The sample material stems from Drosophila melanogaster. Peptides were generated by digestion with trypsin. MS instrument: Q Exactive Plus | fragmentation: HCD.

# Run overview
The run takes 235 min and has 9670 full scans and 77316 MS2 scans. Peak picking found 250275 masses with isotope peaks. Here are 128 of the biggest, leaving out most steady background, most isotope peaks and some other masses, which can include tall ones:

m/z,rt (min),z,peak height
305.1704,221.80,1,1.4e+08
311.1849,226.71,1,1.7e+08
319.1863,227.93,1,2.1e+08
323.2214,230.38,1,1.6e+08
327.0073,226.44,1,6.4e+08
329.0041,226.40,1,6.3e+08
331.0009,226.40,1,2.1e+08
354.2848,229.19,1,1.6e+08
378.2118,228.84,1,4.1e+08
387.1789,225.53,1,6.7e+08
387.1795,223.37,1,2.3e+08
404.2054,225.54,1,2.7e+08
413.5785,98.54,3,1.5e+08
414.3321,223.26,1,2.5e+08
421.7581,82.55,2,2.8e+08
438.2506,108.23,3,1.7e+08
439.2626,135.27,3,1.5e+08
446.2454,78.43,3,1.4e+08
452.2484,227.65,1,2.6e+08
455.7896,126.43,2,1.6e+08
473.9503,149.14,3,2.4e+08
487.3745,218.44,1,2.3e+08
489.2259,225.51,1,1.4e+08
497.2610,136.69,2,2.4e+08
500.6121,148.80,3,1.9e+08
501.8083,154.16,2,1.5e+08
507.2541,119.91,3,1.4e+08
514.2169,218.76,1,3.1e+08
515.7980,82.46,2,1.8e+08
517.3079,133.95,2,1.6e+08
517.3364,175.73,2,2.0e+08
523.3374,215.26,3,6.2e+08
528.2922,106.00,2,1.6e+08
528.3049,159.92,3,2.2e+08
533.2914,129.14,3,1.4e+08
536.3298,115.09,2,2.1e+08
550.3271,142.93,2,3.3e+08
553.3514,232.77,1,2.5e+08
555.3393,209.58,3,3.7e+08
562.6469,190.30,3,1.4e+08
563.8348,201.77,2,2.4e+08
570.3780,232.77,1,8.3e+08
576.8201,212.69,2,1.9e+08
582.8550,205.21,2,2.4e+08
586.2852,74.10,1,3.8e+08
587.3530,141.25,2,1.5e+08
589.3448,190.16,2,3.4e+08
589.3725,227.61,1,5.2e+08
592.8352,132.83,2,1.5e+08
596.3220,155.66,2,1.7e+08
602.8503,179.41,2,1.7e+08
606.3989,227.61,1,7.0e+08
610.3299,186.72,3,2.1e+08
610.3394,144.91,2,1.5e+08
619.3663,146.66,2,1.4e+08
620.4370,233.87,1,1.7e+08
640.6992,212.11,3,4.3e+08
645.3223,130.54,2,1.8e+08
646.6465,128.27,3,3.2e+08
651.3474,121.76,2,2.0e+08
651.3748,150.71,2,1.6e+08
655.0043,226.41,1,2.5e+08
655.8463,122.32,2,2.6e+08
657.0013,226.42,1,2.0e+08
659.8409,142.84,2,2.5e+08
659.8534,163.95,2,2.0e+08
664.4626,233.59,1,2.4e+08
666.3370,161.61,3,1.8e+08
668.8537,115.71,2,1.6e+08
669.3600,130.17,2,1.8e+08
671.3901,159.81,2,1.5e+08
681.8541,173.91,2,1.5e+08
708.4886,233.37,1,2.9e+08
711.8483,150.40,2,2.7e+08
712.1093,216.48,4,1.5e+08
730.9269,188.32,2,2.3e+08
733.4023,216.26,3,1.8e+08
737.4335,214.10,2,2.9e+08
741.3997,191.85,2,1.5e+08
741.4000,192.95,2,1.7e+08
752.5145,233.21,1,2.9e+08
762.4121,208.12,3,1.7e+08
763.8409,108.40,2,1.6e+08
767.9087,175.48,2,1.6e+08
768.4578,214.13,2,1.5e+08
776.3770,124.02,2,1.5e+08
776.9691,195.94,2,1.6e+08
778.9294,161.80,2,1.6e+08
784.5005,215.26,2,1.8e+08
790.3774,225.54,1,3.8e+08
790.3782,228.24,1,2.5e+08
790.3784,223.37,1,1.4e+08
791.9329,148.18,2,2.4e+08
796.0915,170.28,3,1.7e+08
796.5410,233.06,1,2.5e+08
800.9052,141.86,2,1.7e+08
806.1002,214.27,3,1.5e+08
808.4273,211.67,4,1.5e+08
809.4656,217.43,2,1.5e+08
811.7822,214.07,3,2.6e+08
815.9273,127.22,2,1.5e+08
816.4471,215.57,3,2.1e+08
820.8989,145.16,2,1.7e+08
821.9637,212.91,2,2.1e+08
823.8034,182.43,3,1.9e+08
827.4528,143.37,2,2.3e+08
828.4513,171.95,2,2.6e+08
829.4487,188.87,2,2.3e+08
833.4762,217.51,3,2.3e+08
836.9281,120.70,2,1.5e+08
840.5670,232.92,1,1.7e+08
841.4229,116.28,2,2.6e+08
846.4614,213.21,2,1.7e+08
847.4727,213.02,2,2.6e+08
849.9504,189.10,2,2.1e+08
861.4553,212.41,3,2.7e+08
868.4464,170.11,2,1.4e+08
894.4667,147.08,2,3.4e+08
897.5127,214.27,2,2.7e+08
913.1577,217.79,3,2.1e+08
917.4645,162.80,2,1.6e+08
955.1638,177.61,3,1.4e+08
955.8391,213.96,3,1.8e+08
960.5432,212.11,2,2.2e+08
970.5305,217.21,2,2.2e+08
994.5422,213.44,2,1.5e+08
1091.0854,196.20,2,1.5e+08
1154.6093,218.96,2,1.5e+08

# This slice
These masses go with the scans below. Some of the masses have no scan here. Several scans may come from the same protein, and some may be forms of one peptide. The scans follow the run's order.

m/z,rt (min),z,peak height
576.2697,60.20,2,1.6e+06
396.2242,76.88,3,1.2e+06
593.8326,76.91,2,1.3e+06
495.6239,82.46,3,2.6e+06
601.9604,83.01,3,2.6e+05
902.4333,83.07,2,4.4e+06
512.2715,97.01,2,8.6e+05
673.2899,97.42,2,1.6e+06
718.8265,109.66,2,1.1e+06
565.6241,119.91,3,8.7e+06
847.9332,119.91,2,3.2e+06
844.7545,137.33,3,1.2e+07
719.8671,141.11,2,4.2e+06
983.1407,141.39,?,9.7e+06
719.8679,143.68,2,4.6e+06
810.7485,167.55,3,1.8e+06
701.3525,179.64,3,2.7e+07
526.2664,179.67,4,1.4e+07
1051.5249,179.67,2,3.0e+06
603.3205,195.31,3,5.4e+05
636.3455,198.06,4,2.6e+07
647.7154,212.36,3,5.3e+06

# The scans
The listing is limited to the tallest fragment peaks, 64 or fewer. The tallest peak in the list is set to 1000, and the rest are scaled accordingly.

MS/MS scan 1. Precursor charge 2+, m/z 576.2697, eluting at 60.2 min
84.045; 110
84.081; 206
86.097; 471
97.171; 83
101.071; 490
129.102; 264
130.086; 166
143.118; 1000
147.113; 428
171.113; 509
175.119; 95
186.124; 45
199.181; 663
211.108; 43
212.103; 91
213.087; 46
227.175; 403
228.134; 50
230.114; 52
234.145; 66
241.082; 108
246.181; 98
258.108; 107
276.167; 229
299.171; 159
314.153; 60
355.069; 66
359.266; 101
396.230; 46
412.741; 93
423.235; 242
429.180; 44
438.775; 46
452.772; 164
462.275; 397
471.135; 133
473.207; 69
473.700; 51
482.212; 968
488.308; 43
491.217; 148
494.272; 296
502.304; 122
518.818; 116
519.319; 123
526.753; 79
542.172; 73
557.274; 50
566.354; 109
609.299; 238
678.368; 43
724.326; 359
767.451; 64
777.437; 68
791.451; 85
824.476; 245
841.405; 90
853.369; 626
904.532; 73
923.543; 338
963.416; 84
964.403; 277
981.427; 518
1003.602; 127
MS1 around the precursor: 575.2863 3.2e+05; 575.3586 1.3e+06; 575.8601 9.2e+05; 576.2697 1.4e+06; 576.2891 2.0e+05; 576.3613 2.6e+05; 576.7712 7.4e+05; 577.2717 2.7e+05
ID: AVQEDDAFTR
Confidence: 99%
Close rivals: none
Peak identities: 84.045 E-H2O immonium, 101.071 Q immonium, 143.118 a2, 171.113 b2, 175.119 y1, 228.134 internal-VQ, 230.114 internal-QE-CO, 258.108 internal-QE, 276.167 y2, 299.171 b3, 423.235 y3, 482.212 y8-H2O++, 491.217 y8++, 494.272 y4, 609.299 y5, 724.326 y6, 853.369 y7, 963.416 y8-H2O, 964.403 y8-NH3, 981.427 y8
Likely co-fragmented peptide: LIVGHRDLVK (2+, m/z 575.36): 147.113 y1, 227.175 b2, 246.181 y2, 359.266 y3, 767.451 y6, 791.451 b7, 824.476 y7, 904.532 b8, 923.543 y8, 1003.602 b9

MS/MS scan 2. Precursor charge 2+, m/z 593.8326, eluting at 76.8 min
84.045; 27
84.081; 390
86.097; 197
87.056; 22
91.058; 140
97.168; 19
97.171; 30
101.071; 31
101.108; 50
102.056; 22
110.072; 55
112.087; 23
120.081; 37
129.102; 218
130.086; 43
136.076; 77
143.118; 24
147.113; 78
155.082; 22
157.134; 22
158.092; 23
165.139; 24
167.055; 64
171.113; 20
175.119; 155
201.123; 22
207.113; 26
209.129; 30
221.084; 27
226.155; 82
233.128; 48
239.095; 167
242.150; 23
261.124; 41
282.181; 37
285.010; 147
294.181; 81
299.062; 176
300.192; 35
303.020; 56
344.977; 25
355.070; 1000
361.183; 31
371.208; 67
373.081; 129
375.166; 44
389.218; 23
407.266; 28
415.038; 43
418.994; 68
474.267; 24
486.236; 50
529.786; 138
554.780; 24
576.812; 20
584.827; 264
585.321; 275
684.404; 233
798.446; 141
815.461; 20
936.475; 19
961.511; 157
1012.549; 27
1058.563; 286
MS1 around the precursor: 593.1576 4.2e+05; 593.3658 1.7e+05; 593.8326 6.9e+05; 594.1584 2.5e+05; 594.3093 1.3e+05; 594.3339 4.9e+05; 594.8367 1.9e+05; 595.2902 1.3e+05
ID: KPYNPILGER
Confidence: 99%
Close rivals: none
Peak identities: 84.045 E-H2O immonium, 84.081 K-NH3 immonium, 86.097 L/I immonium, 87.056 N immonium, 101.108 a1, 102.056 E immonium, 112.087 R-NH3 immonium, 136.076 Y immonium, 143.118 internal-LG-CO, 158.092 y1-NH3, 171.113 internal-LG, 175.119 y1, 209.129 b2-NH3, 226.155 b2, 233.128 internal-PY-CO, 261.124 internal-PY, 294.181 y5++, 361.183 y3, 371.208 b3-H2O, 375.166 internal-PYN, 389.218 b3, 474.267 y4, 486.236 b4-NH3, 529.786 y9++, 584.827 precursor-H2O++, 585.321 precursor-NH3++, 684.404 y6, 798.446 y7, 961.511 y8, 1012.549 b9, 1058.563 y9

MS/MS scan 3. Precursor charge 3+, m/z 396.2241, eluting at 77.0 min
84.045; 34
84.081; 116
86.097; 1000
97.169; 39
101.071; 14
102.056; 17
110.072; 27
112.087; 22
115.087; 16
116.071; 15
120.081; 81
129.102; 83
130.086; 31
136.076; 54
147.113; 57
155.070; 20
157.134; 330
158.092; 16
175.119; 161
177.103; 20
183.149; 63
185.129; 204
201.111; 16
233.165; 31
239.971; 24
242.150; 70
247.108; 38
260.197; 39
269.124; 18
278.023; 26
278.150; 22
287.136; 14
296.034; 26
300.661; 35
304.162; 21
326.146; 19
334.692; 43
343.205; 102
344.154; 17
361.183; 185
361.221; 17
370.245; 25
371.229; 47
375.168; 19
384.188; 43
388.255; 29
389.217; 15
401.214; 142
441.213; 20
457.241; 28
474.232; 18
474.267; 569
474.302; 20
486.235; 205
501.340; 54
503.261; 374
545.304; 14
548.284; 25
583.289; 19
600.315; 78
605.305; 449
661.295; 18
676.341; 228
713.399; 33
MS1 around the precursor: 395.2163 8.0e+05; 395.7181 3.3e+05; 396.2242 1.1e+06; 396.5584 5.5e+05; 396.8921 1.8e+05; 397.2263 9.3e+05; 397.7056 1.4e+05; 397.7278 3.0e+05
Same neutral mass as scan 2, in a different charge state and at about the same time. Shared peaks include that scan's b3, y1, y3 and y4.
ID: KPYNPILGER
Confidence: 99%
Close rivals: none
Peak identities: 84.045 E-H2O immonium, 84.081 K-NH3 immonium, 86.097 L/I immonium, 102.056 E immonium, 112.087 R-NH3 immonium, 136.076 Y immonium, 158.092 y1-NH3, 175.119 y1, 287.136 y2-NH3, 300.661 b5++, 304.162 y2, 344.154 y3-NH3, 361.183 y3, 361.221 a3, 375.168 internal-PYN, 389.217 b3, 457.241 y4-NH3, 474.267 y4, 486.235 b4-NH3, 503.261 b4, 583.289 b5-NH3, 600.315 b5, 713.399 b6

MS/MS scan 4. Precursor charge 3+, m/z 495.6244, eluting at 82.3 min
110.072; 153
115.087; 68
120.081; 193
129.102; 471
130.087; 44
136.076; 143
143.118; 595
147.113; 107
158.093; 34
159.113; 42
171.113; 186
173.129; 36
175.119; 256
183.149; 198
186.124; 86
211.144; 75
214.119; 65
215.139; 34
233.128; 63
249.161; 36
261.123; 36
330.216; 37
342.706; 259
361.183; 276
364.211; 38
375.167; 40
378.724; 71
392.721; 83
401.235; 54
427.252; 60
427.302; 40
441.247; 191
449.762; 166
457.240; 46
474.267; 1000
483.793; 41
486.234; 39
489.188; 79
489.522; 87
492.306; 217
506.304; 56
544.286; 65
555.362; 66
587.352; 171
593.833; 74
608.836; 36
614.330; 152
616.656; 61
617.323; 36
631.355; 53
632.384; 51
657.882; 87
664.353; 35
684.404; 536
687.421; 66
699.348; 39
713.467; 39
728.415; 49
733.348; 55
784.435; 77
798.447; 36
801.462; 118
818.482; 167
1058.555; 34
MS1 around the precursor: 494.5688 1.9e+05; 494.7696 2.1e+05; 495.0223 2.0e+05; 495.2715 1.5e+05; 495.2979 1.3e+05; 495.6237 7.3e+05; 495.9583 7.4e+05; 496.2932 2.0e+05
Compared with scan 2, this peptide measures about 298.20 Da heavier. Shared peaks include that scan's y1, y3, y4, y6, y7 and y9. Shifted by that mass: scan 2's b3 to 687.421 (b6 here).
ID: GLKKPYNPILGER
Confidence: 99%
Close rivals: none
Peak identities: 136.076 Y immonium, 143.118 a2, 158.093 y1-NH3, 171.113 b2, 175.119 y1, 183.149 internal-PI-CO, 211.144 internal-PI, 233.128 internal-PY-CO, 261.123 internal-PY, 342.706 y6++, 361.183 y3, 375.167 internal-PYN, 392.721 b7-NH3++, 401.235 b7++, 427.302 b4, 441.247 b8-NH3++, 449.762 b8++, 457.240 y4-NH3, 474.267 y4, 506.304 b9++, 587.352 y5, 593.833 y10++, 657.882 y11++, 684.404 y6, 687.421 b6, 784.435 b7-NH3, 798.447 y7, 801.462 b7, 1058.555 y9

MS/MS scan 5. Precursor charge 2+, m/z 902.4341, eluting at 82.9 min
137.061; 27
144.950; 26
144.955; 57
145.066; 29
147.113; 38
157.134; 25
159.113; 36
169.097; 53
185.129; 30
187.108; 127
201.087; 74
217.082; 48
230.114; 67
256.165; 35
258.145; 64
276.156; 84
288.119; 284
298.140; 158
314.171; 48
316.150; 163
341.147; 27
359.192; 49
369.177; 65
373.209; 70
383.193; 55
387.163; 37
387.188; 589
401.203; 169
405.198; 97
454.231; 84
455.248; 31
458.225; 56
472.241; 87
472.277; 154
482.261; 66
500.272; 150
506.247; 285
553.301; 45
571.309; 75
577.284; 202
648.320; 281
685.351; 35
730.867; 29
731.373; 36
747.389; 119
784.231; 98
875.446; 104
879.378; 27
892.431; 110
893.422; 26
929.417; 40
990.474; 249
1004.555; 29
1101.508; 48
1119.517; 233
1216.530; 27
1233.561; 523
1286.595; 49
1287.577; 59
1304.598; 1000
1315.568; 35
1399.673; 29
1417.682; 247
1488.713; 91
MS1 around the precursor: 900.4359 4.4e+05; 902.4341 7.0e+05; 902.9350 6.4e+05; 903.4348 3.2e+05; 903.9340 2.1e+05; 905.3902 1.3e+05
ID: VSEAIANEDQVAATEEK
Confidence: 99%
Close rivals: none
Peak identities: 147.113 y1, 157.134 internal-AI-CO, 159.113 a2, 169.097 b2-H2O, 185.129 internal-AI, 187.108 b2, 201.087 internal-EA, 217.082 internal-SE, 256.165 internal-AIA, 258.145 y2-H2O, 276.156 y2, 288.119 internal-SEA, 298.140 b3-H2O, 314.171 internal-EAI, 316.150 b3, 359.192 a4, 369.177 b4-H2O, 387.188 b4, 401.203 internal-SEAI, 405.198 y3, 472.277 a5, 482.261 b5-H2O, 500.272 b5, 506.247 y4, 553.301 b6-H2O, 571.309 b6, 577.284 y5, 648.320 y6, 685.351 b7, 747.389 y7, 875.446 y8, 893.422 precursor-H2O++, 929.417 b9, 990.474 y9, 1101.508 y10-H2O, 1119.517 y10, 1216.530 y11-NH3, 1233.561 y11, 1286.595 y12-H2O, 1287.577 y12-NH3, 1304.598 y12, 1399.673 b14, 1417.682 y13, 1488.713 y14

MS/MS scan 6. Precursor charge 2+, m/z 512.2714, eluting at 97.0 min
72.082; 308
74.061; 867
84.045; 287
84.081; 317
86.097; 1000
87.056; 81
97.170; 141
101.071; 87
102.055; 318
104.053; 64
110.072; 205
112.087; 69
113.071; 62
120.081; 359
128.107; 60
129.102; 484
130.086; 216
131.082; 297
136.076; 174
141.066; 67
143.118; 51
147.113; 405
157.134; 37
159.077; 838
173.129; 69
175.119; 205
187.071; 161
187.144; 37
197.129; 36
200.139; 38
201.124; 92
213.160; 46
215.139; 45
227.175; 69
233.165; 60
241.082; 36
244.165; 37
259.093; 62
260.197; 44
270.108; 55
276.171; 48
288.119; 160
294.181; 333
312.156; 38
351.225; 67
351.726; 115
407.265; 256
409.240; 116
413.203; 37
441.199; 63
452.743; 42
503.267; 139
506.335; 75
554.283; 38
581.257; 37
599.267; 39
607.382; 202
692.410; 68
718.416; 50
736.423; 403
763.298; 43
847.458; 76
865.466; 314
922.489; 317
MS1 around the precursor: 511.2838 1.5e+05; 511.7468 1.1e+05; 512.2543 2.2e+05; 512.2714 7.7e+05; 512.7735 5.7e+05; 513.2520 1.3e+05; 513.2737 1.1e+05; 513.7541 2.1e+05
ID: TGEETVLFK
Confidence: 99%
Close rivals: none
Peak identities: 72.082 V immonium, 74.061 a1, 84.045 E-H2O immonium, 84.081 K-NH3 immonium, 86.097 L/I immonium, 102.055 E immonium, 120.081 F immonium, 129.102 y1-H2O, 130.086 y1-NH3, 131.082 a2, 141.066 b2-H2O, 147.113 y1, 159.077 b2, 173.129 internal-TV-CO, 187.071 internal-GE, 201.124 internal-TV, 213.160 internal-VL, 241.082 internal-EE-H2O, 259.093 internal-EE, 270.108 b3-H2O, 276.171 y2-H2O, 288.119 b3, 294.181 y2, 407.265 y3, 452.743 y8-H2O++, 503.267 precursor-H2O++, 506.335 y4, 599.267 b6-H2O, 607.382 y5, 718.416 y6-H2O, 736.423 y6, 847.458 y7-H2O, 865.466 y7, 922.489 y8

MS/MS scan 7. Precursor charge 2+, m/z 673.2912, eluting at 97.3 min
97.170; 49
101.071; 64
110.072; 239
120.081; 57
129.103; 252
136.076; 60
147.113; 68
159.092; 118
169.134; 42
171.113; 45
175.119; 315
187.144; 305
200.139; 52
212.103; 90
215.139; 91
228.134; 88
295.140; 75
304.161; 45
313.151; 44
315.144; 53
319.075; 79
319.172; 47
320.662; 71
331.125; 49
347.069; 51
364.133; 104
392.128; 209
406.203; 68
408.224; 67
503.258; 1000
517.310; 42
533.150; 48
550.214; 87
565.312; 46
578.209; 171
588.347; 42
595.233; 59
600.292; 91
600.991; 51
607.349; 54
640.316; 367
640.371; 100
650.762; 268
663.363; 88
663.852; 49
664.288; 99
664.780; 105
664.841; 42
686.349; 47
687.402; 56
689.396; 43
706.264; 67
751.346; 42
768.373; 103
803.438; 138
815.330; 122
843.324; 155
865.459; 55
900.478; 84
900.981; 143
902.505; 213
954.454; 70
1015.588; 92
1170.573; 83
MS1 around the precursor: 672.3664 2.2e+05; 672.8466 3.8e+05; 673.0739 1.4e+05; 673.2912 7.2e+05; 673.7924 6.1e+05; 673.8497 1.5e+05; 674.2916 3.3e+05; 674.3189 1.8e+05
ID: C[Nethylmaleimide]YWQHPSGSR
Confidence: 99%
Close rivals: none
Peak identities: 101.071 Q immonium, 110.072 H immonium, 136.076 Y immonium, 159.092 W immonium, 175.119 y1, 315.144 internal-WQ, 319.172 y3, 320.662 y6++, 364.133 a2, 392.128 b2, 406.203 y4, 503.258 y5, 550.214 a3, 578.209 b3, 640.316 y6, 664.288 precursor-H2O++, 664.780 precursor-NH3++, 706.264 b4, 751.346 y7-NH3, 768.373 y7, 815.330 a5, 843.324 b5, 954.454 y8

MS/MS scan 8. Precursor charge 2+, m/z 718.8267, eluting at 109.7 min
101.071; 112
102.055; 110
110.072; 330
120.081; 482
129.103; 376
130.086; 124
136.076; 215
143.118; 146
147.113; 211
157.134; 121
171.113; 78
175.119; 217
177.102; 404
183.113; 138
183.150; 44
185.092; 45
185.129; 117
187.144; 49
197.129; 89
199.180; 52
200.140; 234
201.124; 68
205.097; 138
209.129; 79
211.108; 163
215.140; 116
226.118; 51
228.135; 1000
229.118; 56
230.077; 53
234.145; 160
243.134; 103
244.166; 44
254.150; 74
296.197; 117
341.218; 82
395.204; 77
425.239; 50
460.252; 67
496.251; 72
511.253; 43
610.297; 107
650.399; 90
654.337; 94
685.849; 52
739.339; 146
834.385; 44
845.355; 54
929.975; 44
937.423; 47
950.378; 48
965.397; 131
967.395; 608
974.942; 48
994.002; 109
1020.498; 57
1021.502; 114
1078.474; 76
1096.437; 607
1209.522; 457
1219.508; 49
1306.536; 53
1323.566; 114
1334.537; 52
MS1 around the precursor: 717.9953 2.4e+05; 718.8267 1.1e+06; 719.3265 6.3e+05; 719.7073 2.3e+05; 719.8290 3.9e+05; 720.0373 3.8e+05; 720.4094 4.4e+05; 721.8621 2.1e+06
ID: INIEC[Nethylmaleimide]ENTGYR
Confidence: 99%
Close rivals: none
Peak identities: 102.055 E immonium, 136.076 Y immonium, 175.119 y1, 200.140 a2, 211.108 b2-NH3, 215.140 internal-IE-CO, 228.135 b2, 243.134 internal-IE, 341.218 b3, 395.204 y3, 496.251 y4, 610.297 y5, 739.339 y6, 967.395 y7, 1096.437 y8, 1209.522 y9, 1306.536 y10-NH3, 1323.566 y10

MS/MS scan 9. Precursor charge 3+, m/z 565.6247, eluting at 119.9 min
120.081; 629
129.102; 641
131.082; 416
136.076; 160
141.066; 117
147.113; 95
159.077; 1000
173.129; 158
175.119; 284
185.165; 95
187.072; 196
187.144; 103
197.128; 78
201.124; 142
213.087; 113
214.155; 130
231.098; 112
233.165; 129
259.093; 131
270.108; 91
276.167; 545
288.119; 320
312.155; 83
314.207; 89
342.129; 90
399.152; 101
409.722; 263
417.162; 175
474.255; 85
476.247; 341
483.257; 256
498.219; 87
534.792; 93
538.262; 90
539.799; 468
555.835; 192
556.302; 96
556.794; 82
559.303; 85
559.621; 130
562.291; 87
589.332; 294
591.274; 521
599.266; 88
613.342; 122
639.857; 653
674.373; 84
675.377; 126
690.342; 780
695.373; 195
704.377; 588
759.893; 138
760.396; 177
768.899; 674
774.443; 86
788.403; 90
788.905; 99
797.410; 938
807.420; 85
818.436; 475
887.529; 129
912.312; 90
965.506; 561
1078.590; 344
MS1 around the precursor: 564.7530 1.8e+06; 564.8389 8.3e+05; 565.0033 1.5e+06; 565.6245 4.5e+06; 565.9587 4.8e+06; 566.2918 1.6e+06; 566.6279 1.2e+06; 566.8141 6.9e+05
Against scan 6, this peptide measures about 671.32 Da heavier. Recurring here: that scan's b2 and b3. Shifted by that mass: that scan's y1 to 818.436 (y7 here), y2 to 965.506 (y8 here), y3 to 1078.590 (y9 here).
ID: TGEETVLFKVDAETR
Confidence: 99%
Close rivals: none
Peak identities: 120.081 F immonium, 131.082 a2, 141.066 b2-H2O, 159.077 b2, 173.129 internal-TV-CO, 175.119 y1, 187.072 internal-GE, 201.124 internal-TV, 213.087 internal-ET-H2O, 231.098 internal-ET, 259.093 internal-EE, 270.108 b3-H2O, 276.167 y2, 288.119 b3, 314.207 internal-TVL, 399.152 b4-H2O, 409.722 y7++, 417.162 b4, 474.255 y8-H2O++, 476.247 y4, 483.257 y8++, 539.799 y9++, 559.621 precursor-H2O+++, 589.332 y10++, 591.274 y5, 599.266 b6-H2O, 639.857 y11++, 690.342 y6, 695.373 y12-H2O++, 704.377 y12++, 759.893 y13-H2O++, 760.396 y13-H2O++ iso1, 768.899 y13++, 788.403 y14-H2O++, 788.905 y14-H2O++ iso1, 797.410 y14++, 818.436 y7, 965.506 y8, 1078.590 y9

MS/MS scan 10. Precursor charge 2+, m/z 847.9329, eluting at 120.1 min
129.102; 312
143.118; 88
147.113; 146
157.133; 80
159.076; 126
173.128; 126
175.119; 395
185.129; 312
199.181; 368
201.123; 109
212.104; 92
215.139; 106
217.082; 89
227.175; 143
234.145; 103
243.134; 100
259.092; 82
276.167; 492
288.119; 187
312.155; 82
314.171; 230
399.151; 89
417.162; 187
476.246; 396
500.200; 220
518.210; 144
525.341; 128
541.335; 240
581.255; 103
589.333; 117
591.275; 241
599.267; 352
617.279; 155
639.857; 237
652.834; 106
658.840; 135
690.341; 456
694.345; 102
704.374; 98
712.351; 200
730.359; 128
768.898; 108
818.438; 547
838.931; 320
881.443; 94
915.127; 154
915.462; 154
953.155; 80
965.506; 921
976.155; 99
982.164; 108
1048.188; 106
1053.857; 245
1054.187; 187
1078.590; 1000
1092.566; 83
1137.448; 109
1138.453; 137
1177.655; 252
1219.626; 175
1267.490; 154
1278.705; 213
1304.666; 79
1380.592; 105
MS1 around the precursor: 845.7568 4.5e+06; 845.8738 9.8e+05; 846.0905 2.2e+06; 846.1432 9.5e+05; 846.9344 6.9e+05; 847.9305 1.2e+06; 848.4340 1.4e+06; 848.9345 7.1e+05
The same neutral mass as scan 9, in a different charge state and at about the same time. Recurring here: scan 9's y6, y7, y8, y9, y10++, y11++, y12++ and y13++.
ID: TGEETVLFKVDAETR
Confidence: 99%
Close rivals: none
Peak identities: 159.076 b2, 173.128 internal-TV-CO, 175.119 y1, 201.123 internal-TV, 259.092 internal-EE, 276.167 y2, 288.119 b3, 399.151 b4-H2O, 417.162 b4, 476.246 y4, 500.200 b5-H2O, 518.210 b5, 589.333 y10++, 591.275 y5, 599.267 b6-H2O, 617.279 b6, 639.857 y11++, 690.341 y6, 704.374 y12++, 712.351 b7-H2O, 730.359 b7, 768.898 y13++, 818.438 y7, 838.931 precursor-H2O++, 965.506 y8, 1078.590 y9, 1177.655 y10, 1219.626 b11, 1278.705 y11

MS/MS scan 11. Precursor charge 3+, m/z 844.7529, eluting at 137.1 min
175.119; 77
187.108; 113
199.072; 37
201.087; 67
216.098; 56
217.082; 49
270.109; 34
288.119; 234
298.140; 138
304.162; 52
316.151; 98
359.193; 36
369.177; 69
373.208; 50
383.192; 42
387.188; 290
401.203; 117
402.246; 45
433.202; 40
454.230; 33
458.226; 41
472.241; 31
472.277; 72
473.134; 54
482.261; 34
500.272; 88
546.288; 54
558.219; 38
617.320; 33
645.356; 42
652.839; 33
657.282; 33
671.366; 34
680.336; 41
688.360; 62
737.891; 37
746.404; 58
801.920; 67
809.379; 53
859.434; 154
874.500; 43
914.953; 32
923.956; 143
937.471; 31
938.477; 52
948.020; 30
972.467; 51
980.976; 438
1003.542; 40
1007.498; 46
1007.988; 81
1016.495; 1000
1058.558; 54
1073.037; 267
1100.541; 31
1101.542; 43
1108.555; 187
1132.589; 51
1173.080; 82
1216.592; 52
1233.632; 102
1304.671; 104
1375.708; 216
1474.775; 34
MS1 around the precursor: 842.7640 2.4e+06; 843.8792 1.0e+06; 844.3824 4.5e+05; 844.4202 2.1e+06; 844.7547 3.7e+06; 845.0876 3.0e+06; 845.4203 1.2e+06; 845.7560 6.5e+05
ID: VSEAIANEDQVAATEEKTVLEER as its M+1 isotope
Confidence: 99%
Close rivals: none
Peak identities: 175.119 y1, 187.108 b2, 199.072 internal-SE-H2O, 201.087 internal-EA, 217.082 internal-SE, 270.109 internal-SEA-H2O, 288.119 internal-SEA, 298.140 b3-H2O, 304.162 y2, 316.151 b3, 359.193 a4, 369.177 b4-H2O, 387.188 b4, 401.203 internal-SEAI, 433.202 y3, 472.277 a5, 482.261 b5-H2O, 500.272 b5, 546.288 y4, 617.320 y10++, 645.356 y5, 652.839 y11++, 688.360 y12++, 737.891 y13++, 746.404 y6, 801.920 y14++, 859.434 y15++, 874.500 y7, 914.953 y16-H2O++, 923.956 y16++, 972.467 y17-NH3++, 980.976 y17++, 1003.542 y8, 1007.498 y18-H2O++, 1007.988 y18-NH3++, 1016.495 y18++, 1073.037 y19++, 1108.555 y20++, 1132.589 y9, 1173.080 y21++, 1216.592 y22++, 1233.632 y10, 1304.671 y11, 1375.708 y12, 1474.775 y13

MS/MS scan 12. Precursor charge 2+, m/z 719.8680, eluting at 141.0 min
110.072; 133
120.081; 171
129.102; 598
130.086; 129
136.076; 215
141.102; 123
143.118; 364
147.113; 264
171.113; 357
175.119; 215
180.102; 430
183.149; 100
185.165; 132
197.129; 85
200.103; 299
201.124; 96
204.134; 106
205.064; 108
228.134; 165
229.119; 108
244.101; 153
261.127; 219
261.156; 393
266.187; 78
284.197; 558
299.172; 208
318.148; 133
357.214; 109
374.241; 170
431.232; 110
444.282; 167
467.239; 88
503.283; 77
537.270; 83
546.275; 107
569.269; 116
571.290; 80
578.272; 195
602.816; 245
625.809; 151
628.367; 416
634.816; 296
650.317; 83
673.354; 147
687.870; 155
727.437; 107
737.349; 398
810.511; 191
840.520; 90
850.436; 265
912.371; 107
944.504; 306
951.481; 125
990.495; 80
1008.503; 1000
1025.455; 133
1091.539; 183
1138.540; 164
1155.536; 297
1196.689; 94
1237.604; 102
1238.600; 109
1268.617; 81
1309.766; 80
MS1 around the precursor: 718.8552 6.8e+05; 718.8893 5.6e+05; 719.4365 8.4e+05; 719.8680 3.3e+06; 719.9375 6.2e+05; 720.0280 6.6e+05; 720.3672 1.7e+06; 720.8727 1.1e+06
ID: GILM[Oxidation]GTLSM[Oxidation]ELGGK
Confidence: 99%
Close rivals: none
Peak identities: 129.102 y1-H2O, 130.086 y1-NH3, 143.118 a2, 147.113 y1, 171.113 b2, 201.124 internal-LS, 204.134 y2, 205.064 internal-M[Oxidation]G, 228.134 internal-LGG, 261.127 internal-LM[Oxidation], 261.156 y3, 266.187 b3-H2O, 284.197 b3, 318.148 internal-LM[Oxidation]G, 357.214 y4-NH3, 374.241 y4, 431.232 b4, 467.239 y9-H2O++, 503.283 y5, 546.275 y11-CH4SO++, 569.269 y11-H2O++, 571.290 b6-H2O, 578.272 y11++, 602.816 y12-CH4SO++, 625.809 y12-H2O++, 634.816 y12++, 650.317 y6, 673.354 y7-CH4SO, 687.870 precursor-CH4SO++, 737.349 y7, 850.436 y8, 944.504 y10-CH4SO, 951.481 y9, 990.495 y10-H2O, 1008.503 y10, 1091.539 y11-CH4SO, 1155.536 y11, 1268.617 y12
Likely co-fragmented peptide: AQVIIMQSYC[Nethylmaleimide]R (2+, m/z 718.85): 175.119 y1, 200.103 b2, 299.172 b3, 912.371 y6, 1025.455 y7, 1138.540 y8, 1237.604 y9

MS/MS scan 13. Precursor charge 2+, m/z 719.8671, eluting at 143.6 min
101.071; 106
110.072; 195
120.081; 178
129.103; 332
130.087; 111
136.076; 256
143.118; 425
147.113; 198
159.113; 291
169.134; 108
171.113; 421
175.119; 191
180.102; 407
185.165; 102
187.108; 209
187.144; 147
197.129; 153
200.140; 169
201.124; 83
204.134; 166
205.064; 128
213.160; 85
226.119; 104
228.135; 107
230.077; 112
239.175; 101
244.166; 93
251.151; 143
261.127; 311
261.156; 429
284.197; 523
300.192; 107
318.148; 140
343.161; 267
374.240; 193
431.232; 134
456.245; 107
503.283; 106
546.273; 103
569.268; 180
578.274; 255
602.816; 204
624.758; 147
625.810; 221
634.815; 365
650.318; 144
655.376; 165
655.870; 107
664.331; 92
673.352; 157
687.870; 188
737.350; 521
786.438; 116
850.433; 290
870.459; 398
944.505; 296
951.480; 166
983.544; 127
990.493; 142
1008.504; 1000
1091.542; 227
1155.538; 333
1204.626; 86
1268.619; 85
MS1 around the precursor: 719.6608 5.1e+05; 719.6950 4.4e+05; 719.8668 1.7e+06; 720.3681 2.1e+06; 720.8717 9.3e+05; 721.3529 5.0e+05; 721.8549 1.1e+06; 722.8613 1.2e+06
Same precursor as scan 12, but 3 min later. Shared peaks include scan 12's y7, y8, y9, y10, y11, y11++, y12 and y12++.
ID: GILM[Oxidation]GTLSM[Oxidation]ELGGK
Confidence: 99%
Close rivals: none
Peak identities: 129.103 y1-H2O, 130.087 y1-NH3, 143.118 a2, 147.113 y1, 171.113 b2, 187.108 y2-NH3, 201.124 internal-LS, 204.134 y2, 205.064 internal-M[Oxidation]G, 228.135 internal-LGG, 261.127 internal-LM[Oxidation], 261.156 y3, 284.197 b3, 318.148 internal-LM[Oxidation]G, 374.240 y4, 431.232 b4, 503.283 y5, 546.273 y11-CH4SO++, 569.268 y11-H2O++, 578.274 y11++, 602.816 y12-CH4SO++, 625.810 y12-H2O++, 634.815 y12++, 650.318 y6, 673.352 y7-CH4SO, 687.870 precursor-CH4SO++, 737.350 y7, 786.438 y8-CH4SO, 850.433 y8, 944.505 y10-CH4SO, 951.480 y9, 990.493 y10-H2O, 1008.504 y10, 1091.542 y11-CH4SO, 1155.538 y11, 1204.626 y12-CH4SO, 1268.619 y12

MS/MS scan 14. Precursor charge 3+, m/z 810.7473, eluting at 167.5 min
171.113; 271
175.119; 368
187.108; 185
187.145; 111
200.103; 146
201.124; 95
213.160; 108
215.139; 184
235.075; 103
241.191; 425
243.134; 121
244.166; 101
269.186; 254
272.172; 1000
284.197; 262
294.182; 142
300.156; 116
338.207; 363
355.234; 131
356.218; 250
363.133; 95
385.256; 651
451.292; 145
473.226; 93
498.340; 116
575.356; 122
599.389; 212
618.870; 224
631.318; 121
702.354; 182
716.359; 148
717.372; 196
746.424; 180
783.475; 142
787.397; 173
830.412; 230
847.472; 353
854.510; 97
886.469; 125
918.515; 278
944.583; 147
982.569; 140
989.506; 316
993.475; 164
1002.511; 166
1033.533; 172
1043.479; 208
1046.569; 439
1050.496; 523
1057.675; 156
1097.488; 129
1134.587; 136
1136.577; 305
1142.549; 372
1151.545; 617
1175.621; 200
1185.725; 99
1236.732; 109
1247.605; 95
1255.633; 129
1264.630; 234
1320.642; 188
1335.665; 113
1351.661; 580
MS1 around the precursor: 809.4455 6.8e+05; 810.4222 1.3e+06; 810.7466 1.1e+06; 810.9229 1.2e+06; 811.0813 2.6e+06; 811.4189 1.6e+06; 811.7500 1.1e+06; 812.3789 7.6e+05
ID: SKFYGNSTSAVLEGAATM[Oxidation]TLLPR
Confidence: 99%
Close rivals: none
Peak identities: 175.119 y1, 200.103 internal-GAA, 272.172 y2, 284.197 internal-AVL, 300.156 internal-LEG, 385.256 y3, 498.340 y4, 599.389 y5, 746.424 y6, 783.475 y7-CH4SO, 847.472 y7, 854.510 y8-CH4SO, 918.515 y8, 982.569 y10-CH4SO, 1043.479 b10, 1046.569 y10, 1142.549 b11, 1175.621 y11, 1255.633 b12

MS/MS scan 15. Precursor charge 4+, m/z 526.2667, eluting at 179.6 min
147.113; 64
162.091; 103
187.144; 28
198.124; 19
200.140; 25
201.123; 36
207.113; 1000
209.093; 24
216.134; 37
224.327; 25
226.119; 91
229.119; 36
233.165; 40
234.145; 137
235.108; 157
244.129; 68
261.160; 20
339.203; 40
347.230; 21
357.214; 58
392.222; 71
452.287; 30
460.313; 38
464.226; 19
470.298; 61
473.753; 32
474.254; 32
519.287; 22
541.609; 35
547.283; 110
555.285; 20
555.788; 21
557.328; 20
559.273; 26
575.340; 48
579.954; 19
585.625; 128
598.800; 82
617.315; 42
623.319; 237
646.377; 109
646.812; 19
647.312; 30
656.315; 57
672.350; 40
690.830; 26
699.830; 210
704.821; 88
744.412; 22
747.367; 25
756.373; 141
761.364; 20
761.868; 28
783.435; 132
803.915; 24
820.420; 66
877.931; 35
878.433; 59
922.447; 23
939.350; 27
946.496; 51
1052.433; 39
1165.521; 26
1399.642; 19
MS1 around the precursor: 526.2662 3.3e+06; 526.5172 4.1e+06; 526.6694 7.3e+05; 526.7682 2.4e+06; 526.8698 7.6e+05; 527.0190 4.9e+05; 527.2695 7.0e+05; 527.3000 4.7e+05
ID: SFLDKLSDSYYHADLLSK
Confidence: 99%
Close rivals: none
Peak identities: 147.113 y1, 201.123 internal-LS, 207.113 a2, 216.134 y2-H2O, 229.119 internal-LD, 233.165 internal-FL-CO, 234.145 y2, 235.108 b2, 244.129 internal-DK, 261.160 internal-FL, 347.230 y3, 357.214 internal-LDK, 392.222 y7++, 460.313 y4, 470.298 internal-LDKL, 473.753 y8++, 474.254 y8++ iso1, 547.283 y14+++, 555.285 y9++, 555.788 y9++ iso1, 557.328 y5-H2O, 575.340 y5, 585.625 y15+++, 598.800 y10++, 623.319 y16+++, 646.377 y6, 647.312 y11-H2O++, 656.315 y11++, 690.830 y12-H2O++, 699.830 y12++, 747.367 y13-H2O++, 756.373 y13++, 783.435 y7, 820.420 y14++, 877.931 y15++, 878.433 y15++ iso1, 946.496 y8

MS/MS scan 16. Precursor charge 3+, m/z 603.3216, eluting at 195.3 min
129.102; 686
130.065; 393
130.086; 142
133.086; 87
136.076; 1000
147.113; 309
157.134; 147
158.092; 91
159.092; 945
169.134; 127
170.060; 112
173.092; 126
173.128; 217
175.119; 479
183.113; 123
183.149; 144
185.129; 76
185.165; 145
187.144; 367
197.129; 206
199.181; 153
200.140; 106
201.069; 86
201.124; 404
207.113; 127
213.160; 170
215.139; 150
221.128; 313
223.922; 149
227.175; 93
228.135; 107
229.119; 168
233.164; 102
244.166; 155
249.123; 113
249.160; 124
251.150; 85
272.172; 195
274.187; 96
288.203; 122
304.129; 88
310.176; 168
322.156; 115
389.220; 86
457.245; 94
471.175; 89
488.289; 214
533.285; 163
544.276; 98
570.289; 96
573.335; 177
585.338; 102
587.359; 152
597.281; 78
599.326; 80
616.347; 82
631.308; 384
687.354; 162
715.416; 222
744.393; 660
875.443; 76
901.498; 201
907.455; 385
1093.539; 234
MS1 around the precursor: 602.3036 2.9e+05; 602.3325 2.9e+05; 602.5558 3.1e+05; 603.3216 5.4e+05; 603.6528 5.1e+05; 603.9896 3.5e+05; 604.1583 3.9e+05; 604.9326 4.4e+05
ID: M[Oxidation]KLVVQWYLSSFYK
Confidence: 99%
Close rivals: none
Peak identities: 129.102 y1-H2O, 130.086 y1-NH3, 136.076 Y immonium, 147.113 y1, 159.092 W immonium, 173.128 internal-LS-CO, 183.113 internal-LS-H2O, 185.165 internal-LV-CO, 200.140 internal-VQ-CO, 201.124 internal-LS, 213.160 internal-LV, 228.135 internal-VQ, 310.176 y2, 389.220 b3, 457.245 y3, 488.289 b4, 544.276 y4, 587.359 b5, 631.308 y5, 715.416 b6, 744.393 y6, 901.498 b7, 907.455 y7, 1093.539 y8

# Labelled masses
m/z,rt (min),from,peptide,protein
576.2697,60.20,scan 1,AVQEDDAFTR,Orp8
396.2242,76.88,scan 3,KPYNPILGER,Orp8
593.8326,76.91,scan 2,KPYNPILGER,Orp8
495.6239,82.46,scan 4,GLKKPYNPILGER,Orp8
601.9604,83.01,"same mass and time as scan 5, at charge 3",VSEAIANEDQVAATEEK,Orp8
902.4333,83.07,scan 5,VSEAIANEDQVAATEEK,Orp8
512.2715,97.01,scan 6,TGEETVLFK,Orp8
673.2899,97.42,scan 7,C[Nethylmaleimide]YWQHPSGSR,Orp8
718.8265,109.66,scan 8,INIEC[Nethylmaleimide]ENTGYR,Orp8
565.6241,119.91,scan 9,TGEETVLFKVDAETR,Orp8
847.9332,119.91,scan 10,TGEETVLFKVDAETR,Orp8
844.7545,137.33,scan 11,VSEAIANEDQVAATEEKTVLEER as its M+1 isotope,Orp8
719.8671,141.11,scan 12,GILM[Oxidation]GTLSM[Oxidation]ELGGK,Orp8
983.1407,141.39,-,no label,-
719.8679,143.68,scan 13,GILM[Oxidation]GTLSM[Oxidation]ELGGK,Orp8
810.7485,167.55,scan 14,SKFYGNSTSAVLEGAATM[Oxidation]TLLPR,Orp8
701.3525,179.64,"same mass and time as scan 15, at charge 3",SFLDKLSDSYYHADLLSK,Orp8
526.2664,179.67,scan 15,SFLDKLSDSYYHADLLSK,Orp8
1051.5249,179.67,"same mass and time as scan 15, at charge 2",SFLDKLSDSYYHADLLSK,Orp8
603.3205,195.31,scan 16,M[Oxidation]KLVVQWYLSSFYK,Orp8
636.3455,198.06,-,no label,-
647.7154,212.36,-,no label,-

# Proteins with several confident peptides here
- Scans 1, 2, 3, 4, 5, 6, 7, 8, 9, 10, 11, 12, 13, 14, 15 and 16: 13 peptides of Oxysterol-binding protein (Orp8, A0A0B4JDG2). These scans cover residues 464-505, 509-521, 524-533, 569-591, 606-630, 679-693 and 719-741 of its 956 residues.